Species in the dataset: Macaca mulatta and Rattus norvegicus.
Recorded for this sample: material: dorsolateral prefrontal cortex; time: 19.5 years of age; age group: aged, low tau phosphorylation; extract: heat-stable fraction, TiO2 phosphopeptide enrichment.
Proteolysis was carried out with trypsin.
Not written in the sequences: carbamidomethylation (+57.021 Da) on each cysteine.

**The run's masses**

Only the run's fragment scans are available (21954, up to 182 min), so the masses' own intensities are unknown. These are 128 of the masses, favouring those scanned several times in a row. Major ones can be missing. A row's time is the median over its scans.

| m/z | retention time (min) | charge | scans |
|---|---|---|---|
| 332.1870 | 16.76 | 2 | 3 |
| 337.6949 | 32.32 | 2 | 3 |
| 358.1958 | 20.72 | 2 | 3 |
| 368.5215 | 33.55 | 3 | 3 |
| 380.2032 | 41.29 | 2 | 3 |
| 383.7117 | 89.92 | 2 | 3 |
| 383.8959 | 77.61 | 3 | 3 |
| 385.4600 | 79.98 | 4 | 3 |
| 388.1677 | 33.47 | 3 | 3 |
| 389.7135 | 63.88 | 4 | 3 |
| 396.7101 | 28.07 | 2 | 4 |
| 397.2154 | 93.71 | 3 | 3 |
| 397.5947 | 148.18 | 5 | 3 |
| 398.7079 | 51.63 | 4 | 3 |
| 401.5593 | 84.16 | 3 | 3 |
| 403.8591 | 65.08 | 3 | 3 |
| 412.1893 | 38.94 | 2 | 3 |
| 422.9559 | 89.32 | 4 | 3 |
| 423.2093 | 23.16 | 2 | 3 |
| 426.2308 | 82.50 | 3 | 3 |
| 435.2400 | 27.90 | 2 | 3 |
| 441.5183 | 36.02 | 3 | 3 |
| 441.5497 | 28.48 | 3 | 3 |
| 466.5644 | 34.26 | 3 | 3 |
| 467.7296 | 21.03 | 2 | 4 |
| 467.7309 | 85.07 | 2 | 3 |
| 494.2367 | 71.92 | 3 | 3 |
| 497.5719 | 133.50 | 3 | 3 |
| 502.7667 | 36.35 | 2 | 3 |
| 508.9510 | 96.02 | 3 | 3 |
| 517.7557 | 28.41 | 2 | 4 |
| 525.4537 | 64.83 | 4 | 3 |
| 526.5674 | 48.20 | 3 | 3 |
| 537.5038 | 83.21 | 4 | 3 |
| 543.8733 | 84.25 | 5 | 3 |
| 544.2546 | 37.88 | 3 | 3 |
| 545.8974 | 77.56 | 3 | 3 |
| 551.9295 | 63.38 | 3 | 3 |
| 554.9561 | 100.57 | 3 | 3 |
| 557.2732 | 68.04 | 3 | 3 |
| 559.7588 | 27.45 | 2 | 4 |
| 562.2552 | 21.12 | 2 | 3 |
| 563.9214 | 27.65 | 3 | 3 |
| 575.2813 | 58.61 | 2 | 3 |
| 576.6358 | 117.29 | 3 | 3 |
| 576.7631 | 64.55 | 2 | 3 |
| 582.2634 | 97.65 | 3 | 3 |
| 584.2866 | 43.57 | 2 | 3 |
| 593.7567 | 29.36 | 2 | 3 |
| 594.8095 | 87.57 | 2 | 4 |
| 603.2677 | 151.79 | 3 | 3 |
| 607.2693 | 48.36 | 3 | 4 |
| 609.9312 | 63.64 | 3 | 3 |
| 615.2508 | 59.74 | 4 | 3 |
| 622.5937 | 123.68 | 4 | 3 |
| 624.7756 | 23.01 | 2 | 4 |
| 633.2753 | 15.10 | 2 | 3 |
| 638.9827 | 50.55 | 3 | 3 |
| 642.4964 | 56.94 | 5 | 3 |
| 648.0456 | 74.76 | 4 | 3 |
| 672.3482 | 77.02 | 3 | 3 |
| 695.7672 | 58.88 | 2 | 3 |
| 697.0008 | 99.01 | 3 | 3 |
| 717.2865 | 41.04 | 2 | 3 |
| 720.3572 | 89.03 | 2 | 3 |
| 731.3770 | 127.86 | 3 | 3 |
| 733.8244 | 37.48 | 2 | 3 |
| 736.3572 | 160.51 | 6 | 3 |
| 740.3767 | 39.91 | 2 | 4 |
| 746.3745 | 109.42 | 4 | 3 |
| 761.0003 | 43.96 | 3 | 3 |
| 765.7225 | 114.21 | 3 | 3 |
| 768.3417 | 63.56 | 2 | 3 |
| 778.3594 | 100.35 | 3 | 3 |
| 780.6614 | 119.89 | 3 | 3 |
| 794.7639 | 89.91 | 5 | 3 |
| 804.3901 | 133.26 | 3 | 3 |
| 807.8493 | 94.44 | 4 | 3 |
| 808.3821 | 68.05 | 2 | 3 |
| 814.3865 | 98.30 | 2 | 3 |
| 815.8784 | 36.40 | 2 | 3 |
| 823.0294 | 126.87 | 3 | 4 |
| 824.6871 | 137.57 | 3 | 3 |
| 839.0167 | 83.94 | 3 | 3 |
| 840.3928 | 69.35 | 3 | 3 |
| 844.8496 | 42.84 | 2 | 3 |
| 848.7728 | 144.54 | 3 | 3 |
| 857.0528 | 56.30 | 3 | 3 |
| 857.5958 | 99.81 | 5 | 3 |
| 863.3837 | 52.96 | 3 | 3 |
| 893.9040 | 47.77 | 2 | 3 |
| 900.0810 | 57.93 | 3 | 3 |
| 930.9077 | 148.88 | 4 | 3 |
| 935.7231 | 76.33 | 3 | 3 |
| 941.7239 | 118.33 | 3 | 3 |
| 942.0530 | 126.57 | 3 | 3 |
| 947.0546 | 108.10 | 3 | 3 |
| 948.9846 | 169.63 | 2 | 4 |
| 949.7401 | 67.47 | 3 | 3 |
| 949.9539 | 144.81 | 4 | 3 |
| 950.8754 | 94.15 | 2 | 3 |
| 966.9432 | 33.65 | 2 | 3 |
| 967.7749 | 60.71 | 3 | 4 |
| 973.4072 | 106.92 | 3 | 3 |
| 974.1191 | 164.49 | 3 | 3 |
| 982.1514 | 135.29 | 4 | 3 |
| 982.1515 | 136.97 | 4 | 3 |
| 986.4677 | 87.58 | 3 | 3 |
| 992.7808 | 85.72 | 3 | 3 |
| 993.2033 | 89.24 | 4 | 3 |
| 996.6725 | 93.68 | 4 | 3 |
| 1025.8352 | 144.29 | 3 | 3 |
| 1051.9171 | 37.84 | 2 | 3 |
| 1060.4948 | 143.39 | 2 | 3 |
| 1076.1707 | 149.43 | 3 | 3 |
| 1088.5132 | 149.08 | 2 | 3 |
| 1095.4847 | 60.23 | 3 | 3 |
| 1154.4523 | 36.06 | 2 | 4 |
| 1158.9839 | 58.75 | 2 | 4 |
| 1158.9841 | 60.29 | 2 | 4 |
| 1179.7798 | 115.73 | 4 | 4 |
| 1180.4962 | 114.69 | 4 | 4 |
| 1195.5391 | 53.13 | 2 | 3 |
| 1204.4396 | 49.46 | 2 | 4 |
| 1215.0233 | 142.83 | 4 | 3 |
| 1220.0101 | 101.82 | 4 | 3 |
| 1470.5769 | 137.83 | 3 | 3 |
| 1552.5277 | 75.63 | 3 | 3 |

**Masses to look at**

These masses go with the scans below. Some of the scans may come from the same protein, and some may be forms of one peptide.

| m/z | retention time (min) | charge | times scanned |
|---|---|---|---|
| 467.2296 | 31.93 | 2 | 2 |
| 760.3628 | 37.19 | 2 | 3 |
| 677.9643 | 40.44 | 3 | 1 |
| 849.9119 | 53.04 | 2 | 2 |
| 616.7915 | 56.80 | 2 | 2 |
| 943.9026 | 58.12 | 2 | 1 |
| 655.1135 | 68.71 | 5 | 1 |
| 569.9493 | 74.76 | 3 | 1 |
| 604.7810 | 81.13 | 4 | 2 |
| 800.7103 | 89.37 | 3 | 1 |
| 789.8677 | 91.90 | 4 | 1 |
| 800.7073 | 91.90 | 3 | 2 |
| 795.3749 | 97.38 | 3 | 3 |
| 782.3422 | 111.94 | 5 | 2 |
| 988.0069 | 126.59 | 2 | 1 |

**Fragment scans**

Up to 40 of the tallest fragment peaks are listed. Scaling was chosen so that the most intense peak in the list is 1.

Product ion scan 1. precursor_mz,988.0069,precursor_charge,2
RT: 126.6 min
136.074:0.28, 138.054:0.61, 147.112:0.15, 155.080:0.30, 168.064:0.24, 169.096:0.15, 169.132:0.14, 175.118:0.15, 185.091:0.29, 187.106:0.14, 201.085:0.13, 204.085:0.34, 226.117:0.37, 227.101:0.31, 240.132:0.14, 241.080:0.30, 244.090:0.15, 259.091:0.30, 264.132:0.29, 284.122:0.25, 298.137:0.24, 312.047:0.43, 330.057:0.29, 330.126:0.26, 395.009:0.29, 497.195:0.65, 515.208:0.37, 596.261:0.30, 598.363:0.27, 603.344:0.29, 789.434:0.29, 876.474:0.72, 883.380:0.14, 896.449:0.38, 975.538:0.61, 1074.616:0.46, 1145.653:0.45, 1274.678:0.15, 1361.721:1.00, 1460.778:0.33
Peak annotations: 147.112 = y1 +K, 603.344 = y6, 789.434 = y8 +SV, 876.474 = y9 +S, 975.538 = y10 +V, 1074.616 = y11 +V, 1145.653 = y12 +A, 1274.678 = y13 +E, 1361.721 = y14 +S, 1460.778 = y15 +V, 259.091 = b2 +EQ(deam), 330.126 = b3 +A, 515.208 = b5 +NA, 241.080 = b2-H2O, 497.195 = b5-H2O, 596.261 = b6-H2O, 883.380 = b9-H2O, 169.096 = int VS-H2O, 187.106 = int VS, 201.085 = int Q(deam)A
Hits:
1. EQ(deam)ANAVSEAVVSSVNTVAAK (high, 98%)

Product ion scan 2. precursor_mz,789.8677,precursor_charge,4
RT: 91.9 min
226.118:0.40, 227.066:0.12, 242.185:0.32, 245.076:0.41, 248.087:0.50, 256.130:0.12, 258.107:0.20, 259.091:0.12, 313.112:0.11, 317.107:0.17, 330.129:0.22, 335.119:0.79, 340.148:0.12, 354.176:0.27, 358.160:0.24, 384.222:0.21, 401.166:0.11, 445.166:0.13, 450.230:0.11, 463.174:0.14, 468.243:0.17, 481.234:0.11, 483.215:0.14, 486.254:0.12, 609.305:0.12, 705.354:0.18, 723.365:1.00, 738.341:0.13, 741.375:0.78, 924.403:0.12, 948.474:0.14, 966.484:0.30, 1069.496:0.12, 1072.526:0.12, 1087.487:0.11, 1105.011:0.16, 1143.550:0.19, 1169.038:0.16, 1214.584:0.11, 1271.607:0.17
Peak annotations: 248.087 = y3 +GGD, 335.119 = y4 +S, 463.174 = y5 +Q, 245.076 = b2 +ED, 358.160 = b3 +L, 486.254 = b4 +K, 741.375 = b7 +PSA, 966.484 = b9 +PQ, 317.107 = y4-H2O, 445.166 = y5-H2O, 227.066 = b2-H2O, 340.148 = b3-H2O, 468.243 = b4-H2O, 723.365 = b7-H2O, 948.474 = b9-H2O, 226.118 = int PQ, 242.185 = int LK, 256.130 = int PSA, 258.107 = int QE, 259.091 = int EE, 330.129 = int AEE, 354.176 = int PQQ, 384.222 = int KPSA, 401.166 = int AEEA, 483.215 = int PQQE
Hits:
1. EDLKPSAPQQEGEAAKEKEEVAEEAQSGGD (fairly high, 90%)

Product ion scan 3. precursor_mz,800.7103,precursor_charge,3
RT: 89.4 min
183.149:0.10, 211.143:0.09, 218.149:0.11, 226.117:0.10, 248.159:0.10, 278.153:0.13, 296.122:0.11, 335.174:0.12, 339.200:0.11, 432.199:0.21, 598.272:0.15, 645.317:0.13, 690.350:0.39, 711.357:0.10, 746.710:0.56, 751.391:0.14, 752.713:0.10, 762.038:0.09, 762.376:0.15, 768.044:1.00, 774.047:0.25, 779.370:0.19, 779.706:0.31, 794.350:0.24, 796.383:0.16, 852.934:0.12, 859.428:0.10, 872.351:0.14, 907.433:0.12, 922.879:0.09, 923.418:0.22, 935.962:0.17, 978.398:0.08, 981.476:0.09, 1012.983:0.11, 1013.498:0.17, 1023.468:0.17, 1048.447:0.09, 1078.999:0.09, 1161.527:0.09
Peak annotations: 278.153 = y2 +MK, 335.174 = y3 +G, 1023.468 = y10, 690.350 = y13 2+ +LSR, 796.383 = y15 2+ +PD, 852.934 = y16 2+ +L, 432.199 = b3 +M(ox)QR, 935.962 = y18-H3PO4 2+, 598.272 = b5-H3PO4, 711.357 = b6-H3PO4, 1012.983 = b19-H3PO4 2+, 768.044 = precursor-H3PO4 3+, 779.370 = precursor-CH4SO 3+, 183.149 = int LP-CO, 211.143 = int LP, 779.706 = precursor-CH4SO 3+ 13C
Hits:
1. M(ox)QRPS(ph)LPDLSRPNTTSSTGMK (fairly high, 90%)

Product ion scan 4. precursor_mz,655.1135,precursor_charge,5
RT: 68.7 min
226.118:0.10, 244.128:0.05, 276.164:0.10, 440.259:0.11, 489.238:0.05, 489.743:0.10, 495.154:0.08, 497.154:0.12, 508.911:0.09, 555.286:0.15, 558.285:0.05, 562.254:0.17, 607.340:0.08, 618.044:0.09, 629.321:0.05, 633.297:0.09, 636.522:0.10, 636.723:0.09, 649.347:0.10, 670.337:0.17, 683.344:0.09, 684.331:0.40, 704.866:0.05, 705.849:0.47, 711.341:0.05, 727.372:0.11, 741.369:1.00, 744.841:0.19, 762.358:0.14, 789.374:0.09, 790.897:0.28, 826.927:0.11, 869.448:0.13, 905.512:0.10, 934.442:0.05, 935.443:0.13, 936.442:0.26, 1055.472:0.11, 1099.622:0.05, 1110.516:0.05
Peak annotations: 440.259 = y4, 555.286 = y5 +N(deam), 684.331 = y6 +E, 244.128 = b3 +TAA, 558.285 = b6 +KGE, 629.321 = b7 +A, 670.337 = b14 2+, 705.849 = b15 2+ +A, 741.369 = b16 2+ +A, 790.897 = b17 2+ +V, 226.118 = b3-H2O
Hits:
1. TAAKGEAAAERPGEAAVAS(ph)SPSKANGQEN(deam)GHVK (medium, 70%)
2. TAAKGEAAAERPGEAAVASS(ph)PSKANGQENGHVK selected as M+1 (very low, 5%)

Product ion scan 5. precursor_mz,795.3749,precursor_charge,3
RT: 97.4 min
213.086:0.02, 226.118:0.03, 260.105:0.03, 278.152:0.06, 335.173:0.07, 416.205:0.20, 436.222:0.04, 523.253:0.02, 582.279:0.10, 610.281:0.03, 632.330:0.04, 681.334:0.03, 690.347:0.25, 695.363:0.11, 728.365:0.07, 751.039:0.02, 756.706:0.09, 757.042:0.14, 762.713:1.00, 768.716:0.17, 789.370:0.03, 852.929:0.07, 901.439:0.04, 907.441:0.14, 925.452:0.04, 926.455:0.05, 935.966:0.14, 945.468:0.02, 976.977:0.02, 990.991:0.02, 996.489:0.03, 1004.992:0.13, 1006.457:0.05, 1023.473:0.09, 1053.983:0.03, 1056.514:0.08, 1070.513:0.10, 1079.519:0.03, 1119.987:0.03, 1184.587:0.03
Against scan 3, this peptide measures about 16.01 Da lighter. Shared peaks include that scan's y2, y3, y10, y13 2+ and y16 2+.
Peak annotations: 278.152 = y2 +MK, 335.173 = y3 +G, 436.222 = y4 +T, 523.253 = y5 +S, 610.281 = y6 +S, 1023.473 = y10, 690.347 = y13 2+ +LSR, 852.929 = y16 2+ +LPD, 260.105 = b2 +MQ, 416.205 = b3 +R, 1053.983 = b19 2+, 935.966 = y18-H3PO4 2+, 582.279 = b5-H3PO4, 695.363 = b6-H3PO4, 907.441 = b8-H3PO4, 632.330 = b11-H3PO4 2+, 1004.992 = b19-H3PO4 2+, 1070.513 = b20-H3PO4 2+, 762.713 = precursor-H3PO4 3+, 789.370 = precursor-H2O 3+, 213.086 = int PD
Hits:
1. MQRPS(ph)LPDLSRPNTTSSTGMK (high, 99%)

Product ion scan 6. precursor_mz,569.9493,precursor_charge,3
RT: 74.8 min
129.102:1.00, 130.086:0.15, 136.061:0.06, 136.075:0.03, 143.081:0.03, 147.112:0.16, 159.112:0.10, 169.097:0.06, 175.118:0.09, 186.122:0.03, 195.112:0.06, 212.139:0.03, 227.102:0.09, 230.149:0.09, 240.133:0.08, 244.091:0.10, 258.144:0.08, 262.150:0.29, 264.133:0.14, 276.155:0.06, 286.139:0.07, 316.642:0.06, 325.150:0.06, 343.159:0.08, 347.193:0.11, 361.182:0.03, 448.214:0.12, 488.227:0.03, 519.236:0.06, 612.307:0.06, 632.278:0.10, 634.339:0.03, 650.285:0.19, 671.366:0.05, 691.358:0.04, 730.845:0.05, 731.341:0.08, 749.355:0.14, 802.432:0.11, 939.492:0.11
Peak annotations: 147.112 = y1 +K, 276.155 = y2 +E, 347.193 = y3 +A, 634.339 = y6 +TSV, 519.236 = y9 2+ +HS(ph)V, 230.149 = b2 +TK, 671.366 = b6, 129.102 = y1-H2O, 130.086 = y1-NH3, 258.144 = y2-H2O, 802.432 = y8-H3PO4, 939.492 = y9-H3PO4, 730.845 = y13-H2O 2+, 731.341 = y13-NH3 2+, 212.139 = b2-H2O, 325.150 = int ENV-H2O, 343.159 = int ENV
Hits:
1. TKENVVHS(ph)VTSVAEK (fairly high, 95%)

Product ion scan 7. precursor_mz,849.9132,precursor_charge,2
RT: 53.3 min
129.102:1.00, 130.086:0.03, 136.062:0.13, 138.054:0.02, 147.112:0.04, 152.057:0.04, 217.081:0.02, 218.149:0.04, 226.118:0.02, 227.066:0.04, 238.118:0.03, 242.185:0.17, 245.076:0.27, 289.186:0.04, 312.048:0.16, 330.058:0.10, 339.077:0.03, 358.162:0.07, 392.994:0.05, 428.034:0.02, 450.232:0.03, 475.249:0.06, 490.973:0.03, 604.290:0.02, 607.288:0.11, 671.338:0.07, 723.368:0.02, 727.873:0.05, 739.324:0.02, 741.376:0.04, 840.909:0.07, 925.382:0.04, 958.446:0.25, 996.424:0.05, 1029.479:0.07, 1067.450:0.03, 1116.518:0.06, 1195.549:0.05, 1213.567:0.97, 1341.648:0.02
Peak annotations: 147.112 = y1 +K, 218.149 = y2 +A, 289.186 = y3 +A, 475.249 = y5 +GE, 604.290 = y6 +E, 958.446 = y9 +PQ(deam)Q, 1029.479 = y10 +A, 1116.518 = y11 +S, 1213.567 = y12 +P, 607.288 = y12 2+, 1341.648 = y13 +K, 671.338 = y13 2+, 727.873 = y14 2+ +L, 245.076 = b2 +ED, 358.162 = b3 +L, 741.376 = b7, 129.102 = y1-H2O, 130.086 = y1-NH3, 1195.549 = y12-H2O, 227.066 = b2-H2O, 723.368 = b7-H2O, 217.081 = a2, 840.909 = precursor-H2O 2+, 242.185 = int LK
Hits:
1. EDLKPSAPQ(deam)QEGEAAK (low, 50%)
2. EDLKPSAPQQ(deam)EGEAAK (low, 50%)
Positional isomers that this scan does not fully resolve.

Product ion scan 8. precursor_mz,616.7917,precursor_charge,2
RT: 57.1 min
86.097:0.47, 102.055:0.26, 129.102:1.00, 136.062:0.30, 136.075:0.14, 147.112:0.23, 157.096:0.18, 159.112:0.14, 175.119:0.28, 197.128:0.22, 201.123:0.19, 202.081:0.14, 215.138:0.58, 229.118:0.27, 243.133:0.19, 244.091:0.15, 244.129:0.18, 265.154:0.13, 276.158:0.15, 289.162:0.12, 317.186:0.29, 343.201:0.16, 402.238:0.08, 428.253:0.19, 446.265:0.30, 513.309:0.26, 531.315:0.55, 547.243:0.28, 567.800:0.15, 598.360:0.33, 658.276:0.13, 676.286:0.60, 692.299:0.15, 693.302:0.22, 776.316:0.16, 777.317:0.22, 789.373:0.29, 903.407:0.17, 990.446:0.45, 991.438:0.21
Peak annotations: 175.119 = y1 +R, 289.162 = y2 +N, 547.243 = y4 +EE, 676.286 = y5 +E, 789.373 = y6 +L, 903.407 = y7 +N, 990.446 = y8 +S, 243.133 = b2 +EL, 658.276 = y5-H2O, 102.055 = a1, 215.138 = a2, 86.097 = Imm-L/I
Hits:
1. ELSNLEEENR (high, 99%)

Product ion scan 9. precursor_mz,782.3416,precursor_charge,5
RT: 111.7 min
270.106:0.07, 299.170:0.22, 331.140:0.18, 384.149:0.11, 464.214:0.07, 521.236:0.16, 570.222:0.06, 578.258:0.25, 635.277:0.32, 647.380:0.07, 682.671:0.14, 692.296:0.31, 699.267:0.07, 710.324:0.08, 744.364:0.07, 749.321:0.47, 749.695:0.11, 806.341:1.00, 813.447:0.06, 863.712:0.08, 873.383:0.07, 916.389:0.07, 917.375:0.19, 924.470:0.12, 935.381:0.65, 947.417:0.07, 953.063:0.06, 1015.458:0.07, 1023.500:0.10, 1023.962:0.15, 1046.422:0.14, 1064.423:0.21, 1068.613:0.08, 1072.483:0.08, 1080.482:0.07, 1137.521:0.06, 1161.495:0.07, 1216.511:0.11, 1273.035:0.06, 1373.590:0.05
Peak annotations: none
Hits: no reliable match

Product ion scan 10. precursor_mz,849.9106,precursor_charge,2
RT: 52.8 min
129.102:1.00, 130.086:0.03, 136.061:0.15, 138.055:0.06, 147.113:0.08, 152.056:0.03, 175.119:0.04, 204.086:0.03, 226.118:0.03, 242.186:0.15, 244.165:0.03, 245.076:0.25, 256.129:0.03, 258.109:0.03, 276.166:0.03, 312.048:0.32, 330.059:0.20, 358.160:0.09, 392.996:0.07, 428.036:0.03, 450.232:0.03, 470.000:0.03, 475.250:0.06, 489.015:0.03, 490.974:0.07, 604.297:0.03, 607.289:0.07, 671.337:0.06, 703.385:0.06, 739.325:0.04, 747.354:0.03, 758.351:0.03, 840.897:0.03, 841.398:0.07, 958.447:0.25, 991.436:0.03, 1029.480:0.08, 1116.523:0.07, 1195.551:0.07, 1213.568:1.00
Peak annotations: 147.113 = y1 +K, 475.250 = y5, 604.297 = y6 +E, 958.447 = y9 +PQ(deam)Q, 1029.480 = y10 +A, 1116.523 = y11 +S, 1213.568 = y12 +P, 607.289 = y12 2+, 671.337 = y13 2+ +K, 245.076 = b2 +ED, 358.160 = b3 +L, 129.102 = y1-H2O, 130.086 = y1-NH3, 1195.551 = y12-H2O, 840.897 = precursor-H2O 2+, 841.398 = precursor-NH3 2+, 242.186 = int LK, 256.129 = int PSA, 258.109 = int Q(deam)Q
Hits:
1. EDLKPSAPQ(deam)QEGEAAK (low, 50%)
2. EDLKPSAPQQ(deam)EGEAAK (low, 45%)
Positional isomers that this scan does not fully resolve.

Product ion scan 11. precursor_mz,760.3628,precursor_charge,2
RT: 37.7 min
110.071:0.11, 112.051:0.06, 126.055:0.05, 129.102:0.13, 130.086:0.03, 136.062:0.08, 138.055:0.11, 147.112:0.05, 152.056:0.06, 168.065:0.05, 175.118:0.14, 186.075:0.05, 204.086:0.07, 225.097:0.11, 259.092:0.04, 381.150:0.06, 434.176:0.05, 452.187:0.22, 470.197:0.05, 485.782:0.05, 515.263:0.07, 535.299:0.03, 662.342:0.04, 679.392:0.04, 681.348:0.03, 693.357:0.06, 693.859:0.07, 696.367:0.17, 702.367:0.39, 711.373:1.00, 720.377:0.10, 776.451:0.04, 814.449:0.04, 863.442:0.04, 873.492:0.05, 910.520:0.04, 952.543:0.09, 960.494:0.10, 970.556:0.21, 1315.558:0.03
Peak annotations: 175.118 = y1 +R, 679.392 = y6, 776.451 = y7 +P, 970.556 = y9 +PP, 485.782 = y9 2+, 225.097 = b2 +HS, 381.150 = b4-H3PO4, 452.187 = b5-H3PO4, 711.373 = precursor-H3PO4 2+, 110.071 = Imm-H
Hits:
1. HSSS(ph)APPPPPPGRR (medium, 65%)
2. HSS(ph)SAPPPPPPGRR (very low, 30%)
Positional isomers that this scan does not fully resolve.

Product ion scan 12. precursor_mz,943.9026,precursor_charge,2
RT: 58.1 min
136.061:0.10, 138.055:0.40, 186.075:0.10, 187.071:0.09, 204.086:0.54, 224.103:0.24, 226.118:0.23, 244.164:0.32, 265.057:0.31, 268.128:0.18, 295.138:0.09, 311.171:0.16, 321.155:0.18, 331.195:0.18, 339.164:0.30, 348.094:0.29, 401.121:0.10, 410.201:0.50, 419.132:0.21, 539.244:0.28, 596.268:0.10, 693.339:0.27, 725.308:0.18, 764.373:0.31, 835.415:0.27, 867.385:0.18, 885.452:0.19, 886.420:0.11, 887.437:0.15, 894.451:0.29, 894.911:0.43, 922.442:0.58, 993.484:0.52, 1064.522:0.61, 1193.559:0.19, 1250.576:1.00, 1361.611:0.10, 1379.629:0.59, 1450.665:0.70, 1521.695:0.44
Peak annotations: 244.164 = y2 +PK, 331.195 = y3 +S, 693.339 = y7, 764.373 = y8 +A, 835.415 = y9 +A, 922.442 = y10 +S, 993.484 = y11 +A, 1064.522 = y12 +A, 1193.559 = y13 +E, 1250.576 = y14 +G, 1379.629 = y15 +E, 1450.665 = y16 +A, 1521.695 = y17 +A, 265.057 = b2 +S(ph)P, 1361.611 = y15-H2O, 268.128 = b3-H3PO4, 348.094 = b3-H2O, 339.164 = b4-H3PO4, 419.132 = b4-H2O, 410.201 = b5-H3PO4, 539.244 = b6-H3PO4, 596.268 = b7-H3PO4, 725.308 = b8-H3PO4, 867.385 = b10-H3PO4, 894.911 = precursor-H3PO4 2+, 187.071 = int EG
Hits:
1. S(ph)PTAAEGEAASAASSTSSPK (high, 99%)

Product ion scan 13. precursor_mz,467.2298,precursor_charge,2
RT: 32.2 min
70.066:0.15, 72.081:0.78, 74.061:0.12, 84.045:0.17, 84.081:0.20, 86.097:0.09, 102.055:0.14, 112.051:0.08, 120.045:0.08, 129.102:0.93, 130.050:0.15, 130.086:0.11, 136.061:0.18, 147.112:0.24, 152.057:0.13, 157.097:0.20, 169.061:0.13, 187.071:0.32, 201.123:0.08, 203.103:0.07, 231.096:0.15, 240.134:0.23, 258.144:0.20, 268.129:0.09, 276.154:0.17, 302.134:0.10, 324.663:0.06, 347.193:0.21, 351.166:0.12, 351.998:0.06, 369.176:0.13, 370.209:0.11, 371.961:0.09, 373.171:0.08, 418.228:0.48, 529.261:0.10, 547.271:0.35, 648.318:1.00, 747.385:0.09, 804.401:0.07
Peak annotations: 147.112 = y1 +K, 276.154 = y2 +E, 347.193 = y3 +A, 418.228 = y4 +A, 547.271 = y5 +E, 648.318 = y6 +T, 324.663 = y6 2+, 747.385 = y7 +V, 804.401 = y8 +G, 187.071 = b2 +Q(deam)G, 129.102 = y1-H2O, 130.086 = y1-NH3, 529.261 = y5-H2O, 169.061 = b2-H2O, 268.129 = b3-H2O, 369.176 = b4-H2O, 102.055 = a1, 258.144 = a3, 157.097 = int GV, 201.123 = int VT, 203.103 = int TE-CO, 231.096 = int TE, 302.134 = int TEA, 373.171 = int TEAA, 72.081 = Imm-V, 74.061 = Imm-T, 84.045 = Imm-E-H2O, 84.081 = Imm-K-NH3
Hits:
1. Q(deam)GVTEAAEK (high, 99%)

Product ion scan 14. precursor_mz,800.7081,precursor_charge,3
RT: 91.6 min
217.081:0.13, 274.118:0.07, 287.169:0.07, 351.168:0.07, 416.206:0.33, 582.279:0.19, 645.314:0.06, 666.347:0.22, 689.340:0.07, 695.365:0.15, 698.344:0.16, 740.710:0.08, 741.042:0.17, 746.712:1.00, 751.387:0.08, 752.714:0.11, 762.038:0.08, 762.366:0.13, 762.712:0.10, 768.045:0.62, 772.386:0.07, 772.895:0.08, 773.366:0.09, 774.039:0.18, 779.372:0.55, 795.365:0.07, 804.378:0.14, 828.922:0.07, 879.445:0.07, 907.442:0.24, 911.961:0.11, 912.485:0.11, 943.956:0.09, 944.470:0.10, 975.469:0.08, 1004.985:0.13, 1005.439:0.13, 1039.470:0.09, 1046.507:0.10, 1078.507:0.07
Against scan 5, the neutral mass is about 16.00 Da heavier. Recurring here: scan 5's b3. Moved by the same mass, divided by the ion's charge: that scan's y3 to 351.168, y10 to 1039.470, y13 2+ to 698.344.
Peak annotations: 351.168 = y3 +GM(ox)K, 1039.470 = y10, 698.344 = y13 2+ +LSR, 804.378 = y15 2+ +PD, 416.206 = b3 +MQR, 287.169 = y3-CH4SO, 975.469 = y10-CH4SO, 666.347 = y13-CH4SO 2+, 689.340 = y13-H2O 2+, 772.386 = y15-CH4SO 2+, 943.956 = y18-H3PO4 2+, 582.279 = b5-H3PO4, 695.365 = b6-H3PO4, 907.442 = b8-H3PO4, 1004.985 = b19-H3PO4 2+, 1078.507 = b20-H3PO4 2+, 768.045 = precursor-H3PO4 3+, 779.372 = precursor-CH4SO 3+
Hits:
1. MQRPS(ph)LPDLSRPNTTSSTGM(ox)K (fairly high, 90%)

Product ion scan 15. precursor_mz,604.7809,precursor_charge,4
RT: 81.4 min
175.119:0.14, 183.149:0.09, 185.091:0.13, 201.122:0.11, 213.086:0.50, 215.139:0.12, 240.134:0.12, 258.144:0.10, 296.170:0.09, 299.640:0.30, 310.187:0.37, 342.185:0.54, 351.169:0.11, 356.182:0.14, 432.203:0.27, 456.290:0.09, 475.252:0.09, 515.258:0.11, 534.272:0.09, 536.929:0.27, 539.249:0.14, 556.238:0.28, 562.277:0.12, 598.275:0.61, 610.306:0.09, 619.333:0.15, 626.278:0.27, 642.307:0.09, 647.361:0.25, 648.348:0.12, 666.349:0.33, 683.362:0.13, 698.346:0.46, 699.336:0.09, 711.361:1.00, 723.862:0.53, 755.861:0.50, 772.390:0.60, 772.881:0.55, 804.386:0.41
Relative to scan 3, this peptide measures about 15.99 Da heavier. The peaks in common include scan 3's b3. Moved by the same mass, divided by the ion's charge: scan 3's y3 to 351.169, y13 2+ to 698.346, y15 2+ to 804.386.
Peak annotations: 351.169 = y3 +GM(ox)K, 539.249 = y5 +ST, 626.278 = y6 +S, 698.346 = y13 2+, 755.861 = y14 2+ +D, 804.386 = y15 2+ +P, 432.203 = b3 +M(ox)QR, 475.252 = y5-CH4SO, 666.349 = y13-CH4SO 2+, 723.862 = y14-CH4SO 2+, 772.390 = y15-CH4SO 2+, 598.275 = b5-H3PO4, 299.640 = b5-H3PO4 2+, 711.361 = b6-H3PO4, 356.182 = b6-H3PO4 2+, 562.277 = b10-H3PO4 2+, 185.091 = int PD-CO, 201.122 = int LS, 213.086 = int PD
Hits:
1. M(ox)QRPS(ph)LPDLSRPNTTSSTGM(ox)K (fairly high, 90%)

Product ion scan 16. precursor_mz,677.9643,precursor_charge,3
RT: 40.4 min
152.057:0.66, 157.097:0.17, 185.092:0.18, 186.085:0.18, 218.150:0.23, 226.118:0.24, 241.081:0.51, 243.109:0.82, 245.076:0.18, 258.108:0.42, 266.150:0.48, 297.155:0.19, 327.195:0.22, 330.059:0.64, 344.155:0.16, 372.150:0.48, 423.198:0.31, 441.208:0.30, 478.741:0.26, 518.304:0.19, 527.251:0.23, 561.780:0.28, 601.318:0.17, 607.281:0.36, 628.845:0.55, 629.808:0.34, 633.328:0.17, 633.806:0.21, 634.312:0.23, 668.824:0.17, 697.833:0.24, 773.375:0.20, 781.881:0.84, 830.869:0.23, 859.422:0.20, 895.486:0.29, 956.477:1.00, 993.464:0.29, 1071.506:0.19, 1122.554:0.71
Peak annotations: 518.304 = y4, 633.328 = y5 +D, 859.422 = y7 +PE, 956.477 = y8 +P, 478.741 = y8 2+, 830.869 = y16 2+, 243.109 = b3 +GGQ, 372.150 = b4 +E, 1122.554 = y10-H3PO4, 561.780 = y10-H3PO4 2+, 633.806 = y12-H3PO4 2+, 697.833 = y14-H3PO4 2+, 781.881 = y16-H3PO4 2+, 344.155 = a4, 157.097 = int SP-CO, 185.092 = int SP, 186.085 = int GQ, 226.118 = int PAG, 245.076 = int ED, 258.108 = int QE, 297.155 = int PAGA, 441.208 = int PAGAGS, 634.312 = y12-H3PO4 2+ 13C
Hits:
1. GGQEPAGAGSPS(ph)PPEDRNTK (fairly high, 90%)

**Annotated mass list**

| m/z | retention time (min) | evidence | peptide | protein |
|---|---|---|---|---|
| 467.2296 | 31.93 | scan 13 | Q(deam)GVTEAAEK | Gamma-synuclein (A0A8J8XDQ0) (or a close relative) |
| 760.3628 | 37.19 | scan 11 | HSSS(ph)APPPPPPGRR (site uncertain) | WIPF2 |
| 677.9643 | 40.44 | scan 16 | GGQEPAGAGSPS(ph)PPEDRNTK | Cadherin domain-containing protein (G7MVC1) |
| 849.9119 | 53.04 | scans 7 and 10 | EDLKPSAPQ(deam)QEGEAAK (site uncertain) | Gamma-synuclein (A0A8J8XDQ0) |
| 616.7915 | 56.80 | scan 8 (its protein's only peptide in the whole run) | ELSNLEEENR | SPECC1 (rests on one peptide) |
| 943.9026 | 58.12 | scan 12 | S(ph)PTAAEGEAASAASSTSSPK | MARCKS |
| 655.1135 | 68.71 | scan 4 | TAAKGEAAAERPGEAAVAS(ph)SPSKANGQEN(deam)GHVK (uncertain) | MARCKS, if the peptide is right |
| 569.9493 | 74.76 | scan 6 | TKENVVHS(ph)VTSVAEK | Gamma-synuclein (A0A8J8XDQ0) |
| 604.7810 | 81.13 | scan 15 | M(ox)QRPS(ph)LPDLSRPNTTSSTGM(ox)K | WIPF2 |
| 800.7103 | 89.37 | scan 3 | M(ox)QRPS(ph)LPDLSRPNTTSSTGMK | WIPF2 |
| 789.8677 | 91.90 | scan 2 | EDLKPSAPQQEGEAAKEKEEVAEEAQSGGD | Gamma-synuclein (A0A8J8XDQ0) |
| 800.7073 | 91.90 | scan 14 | MQRPS(ph)LPDLSRPNTTSSTGM(ox)K | WIPF2 |
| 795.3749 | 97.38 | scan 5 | MQRPS(ph)LPDLSRPNTTSSTGMK | WIPF2 |
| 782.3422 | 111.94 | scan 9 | unknown | - |
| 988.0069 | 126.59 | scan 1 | EQ(deam)ANAVSEAVVSSVNTVAAK | Gamma-synuclein (A0A8J8XDQ0) |

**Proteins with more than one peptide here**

- Scans 1, 2, 6, 7, 10 and 13: 5 peptides of Gamma-synuclein (EGK_19662, A0A8J8XDQ0). These scans cover residues 24-32, 44-58, 61-80 and 98-127 of its 127 residues. 1 of the peptides could also come from a close relative.
- Scans 3, 5, 11, 14 and 15: 2 peptides of WAS/WASL-interacting protein family member 2 (WIPF2, G7NI88). These scans cover residues 151-185 of its 440 residues.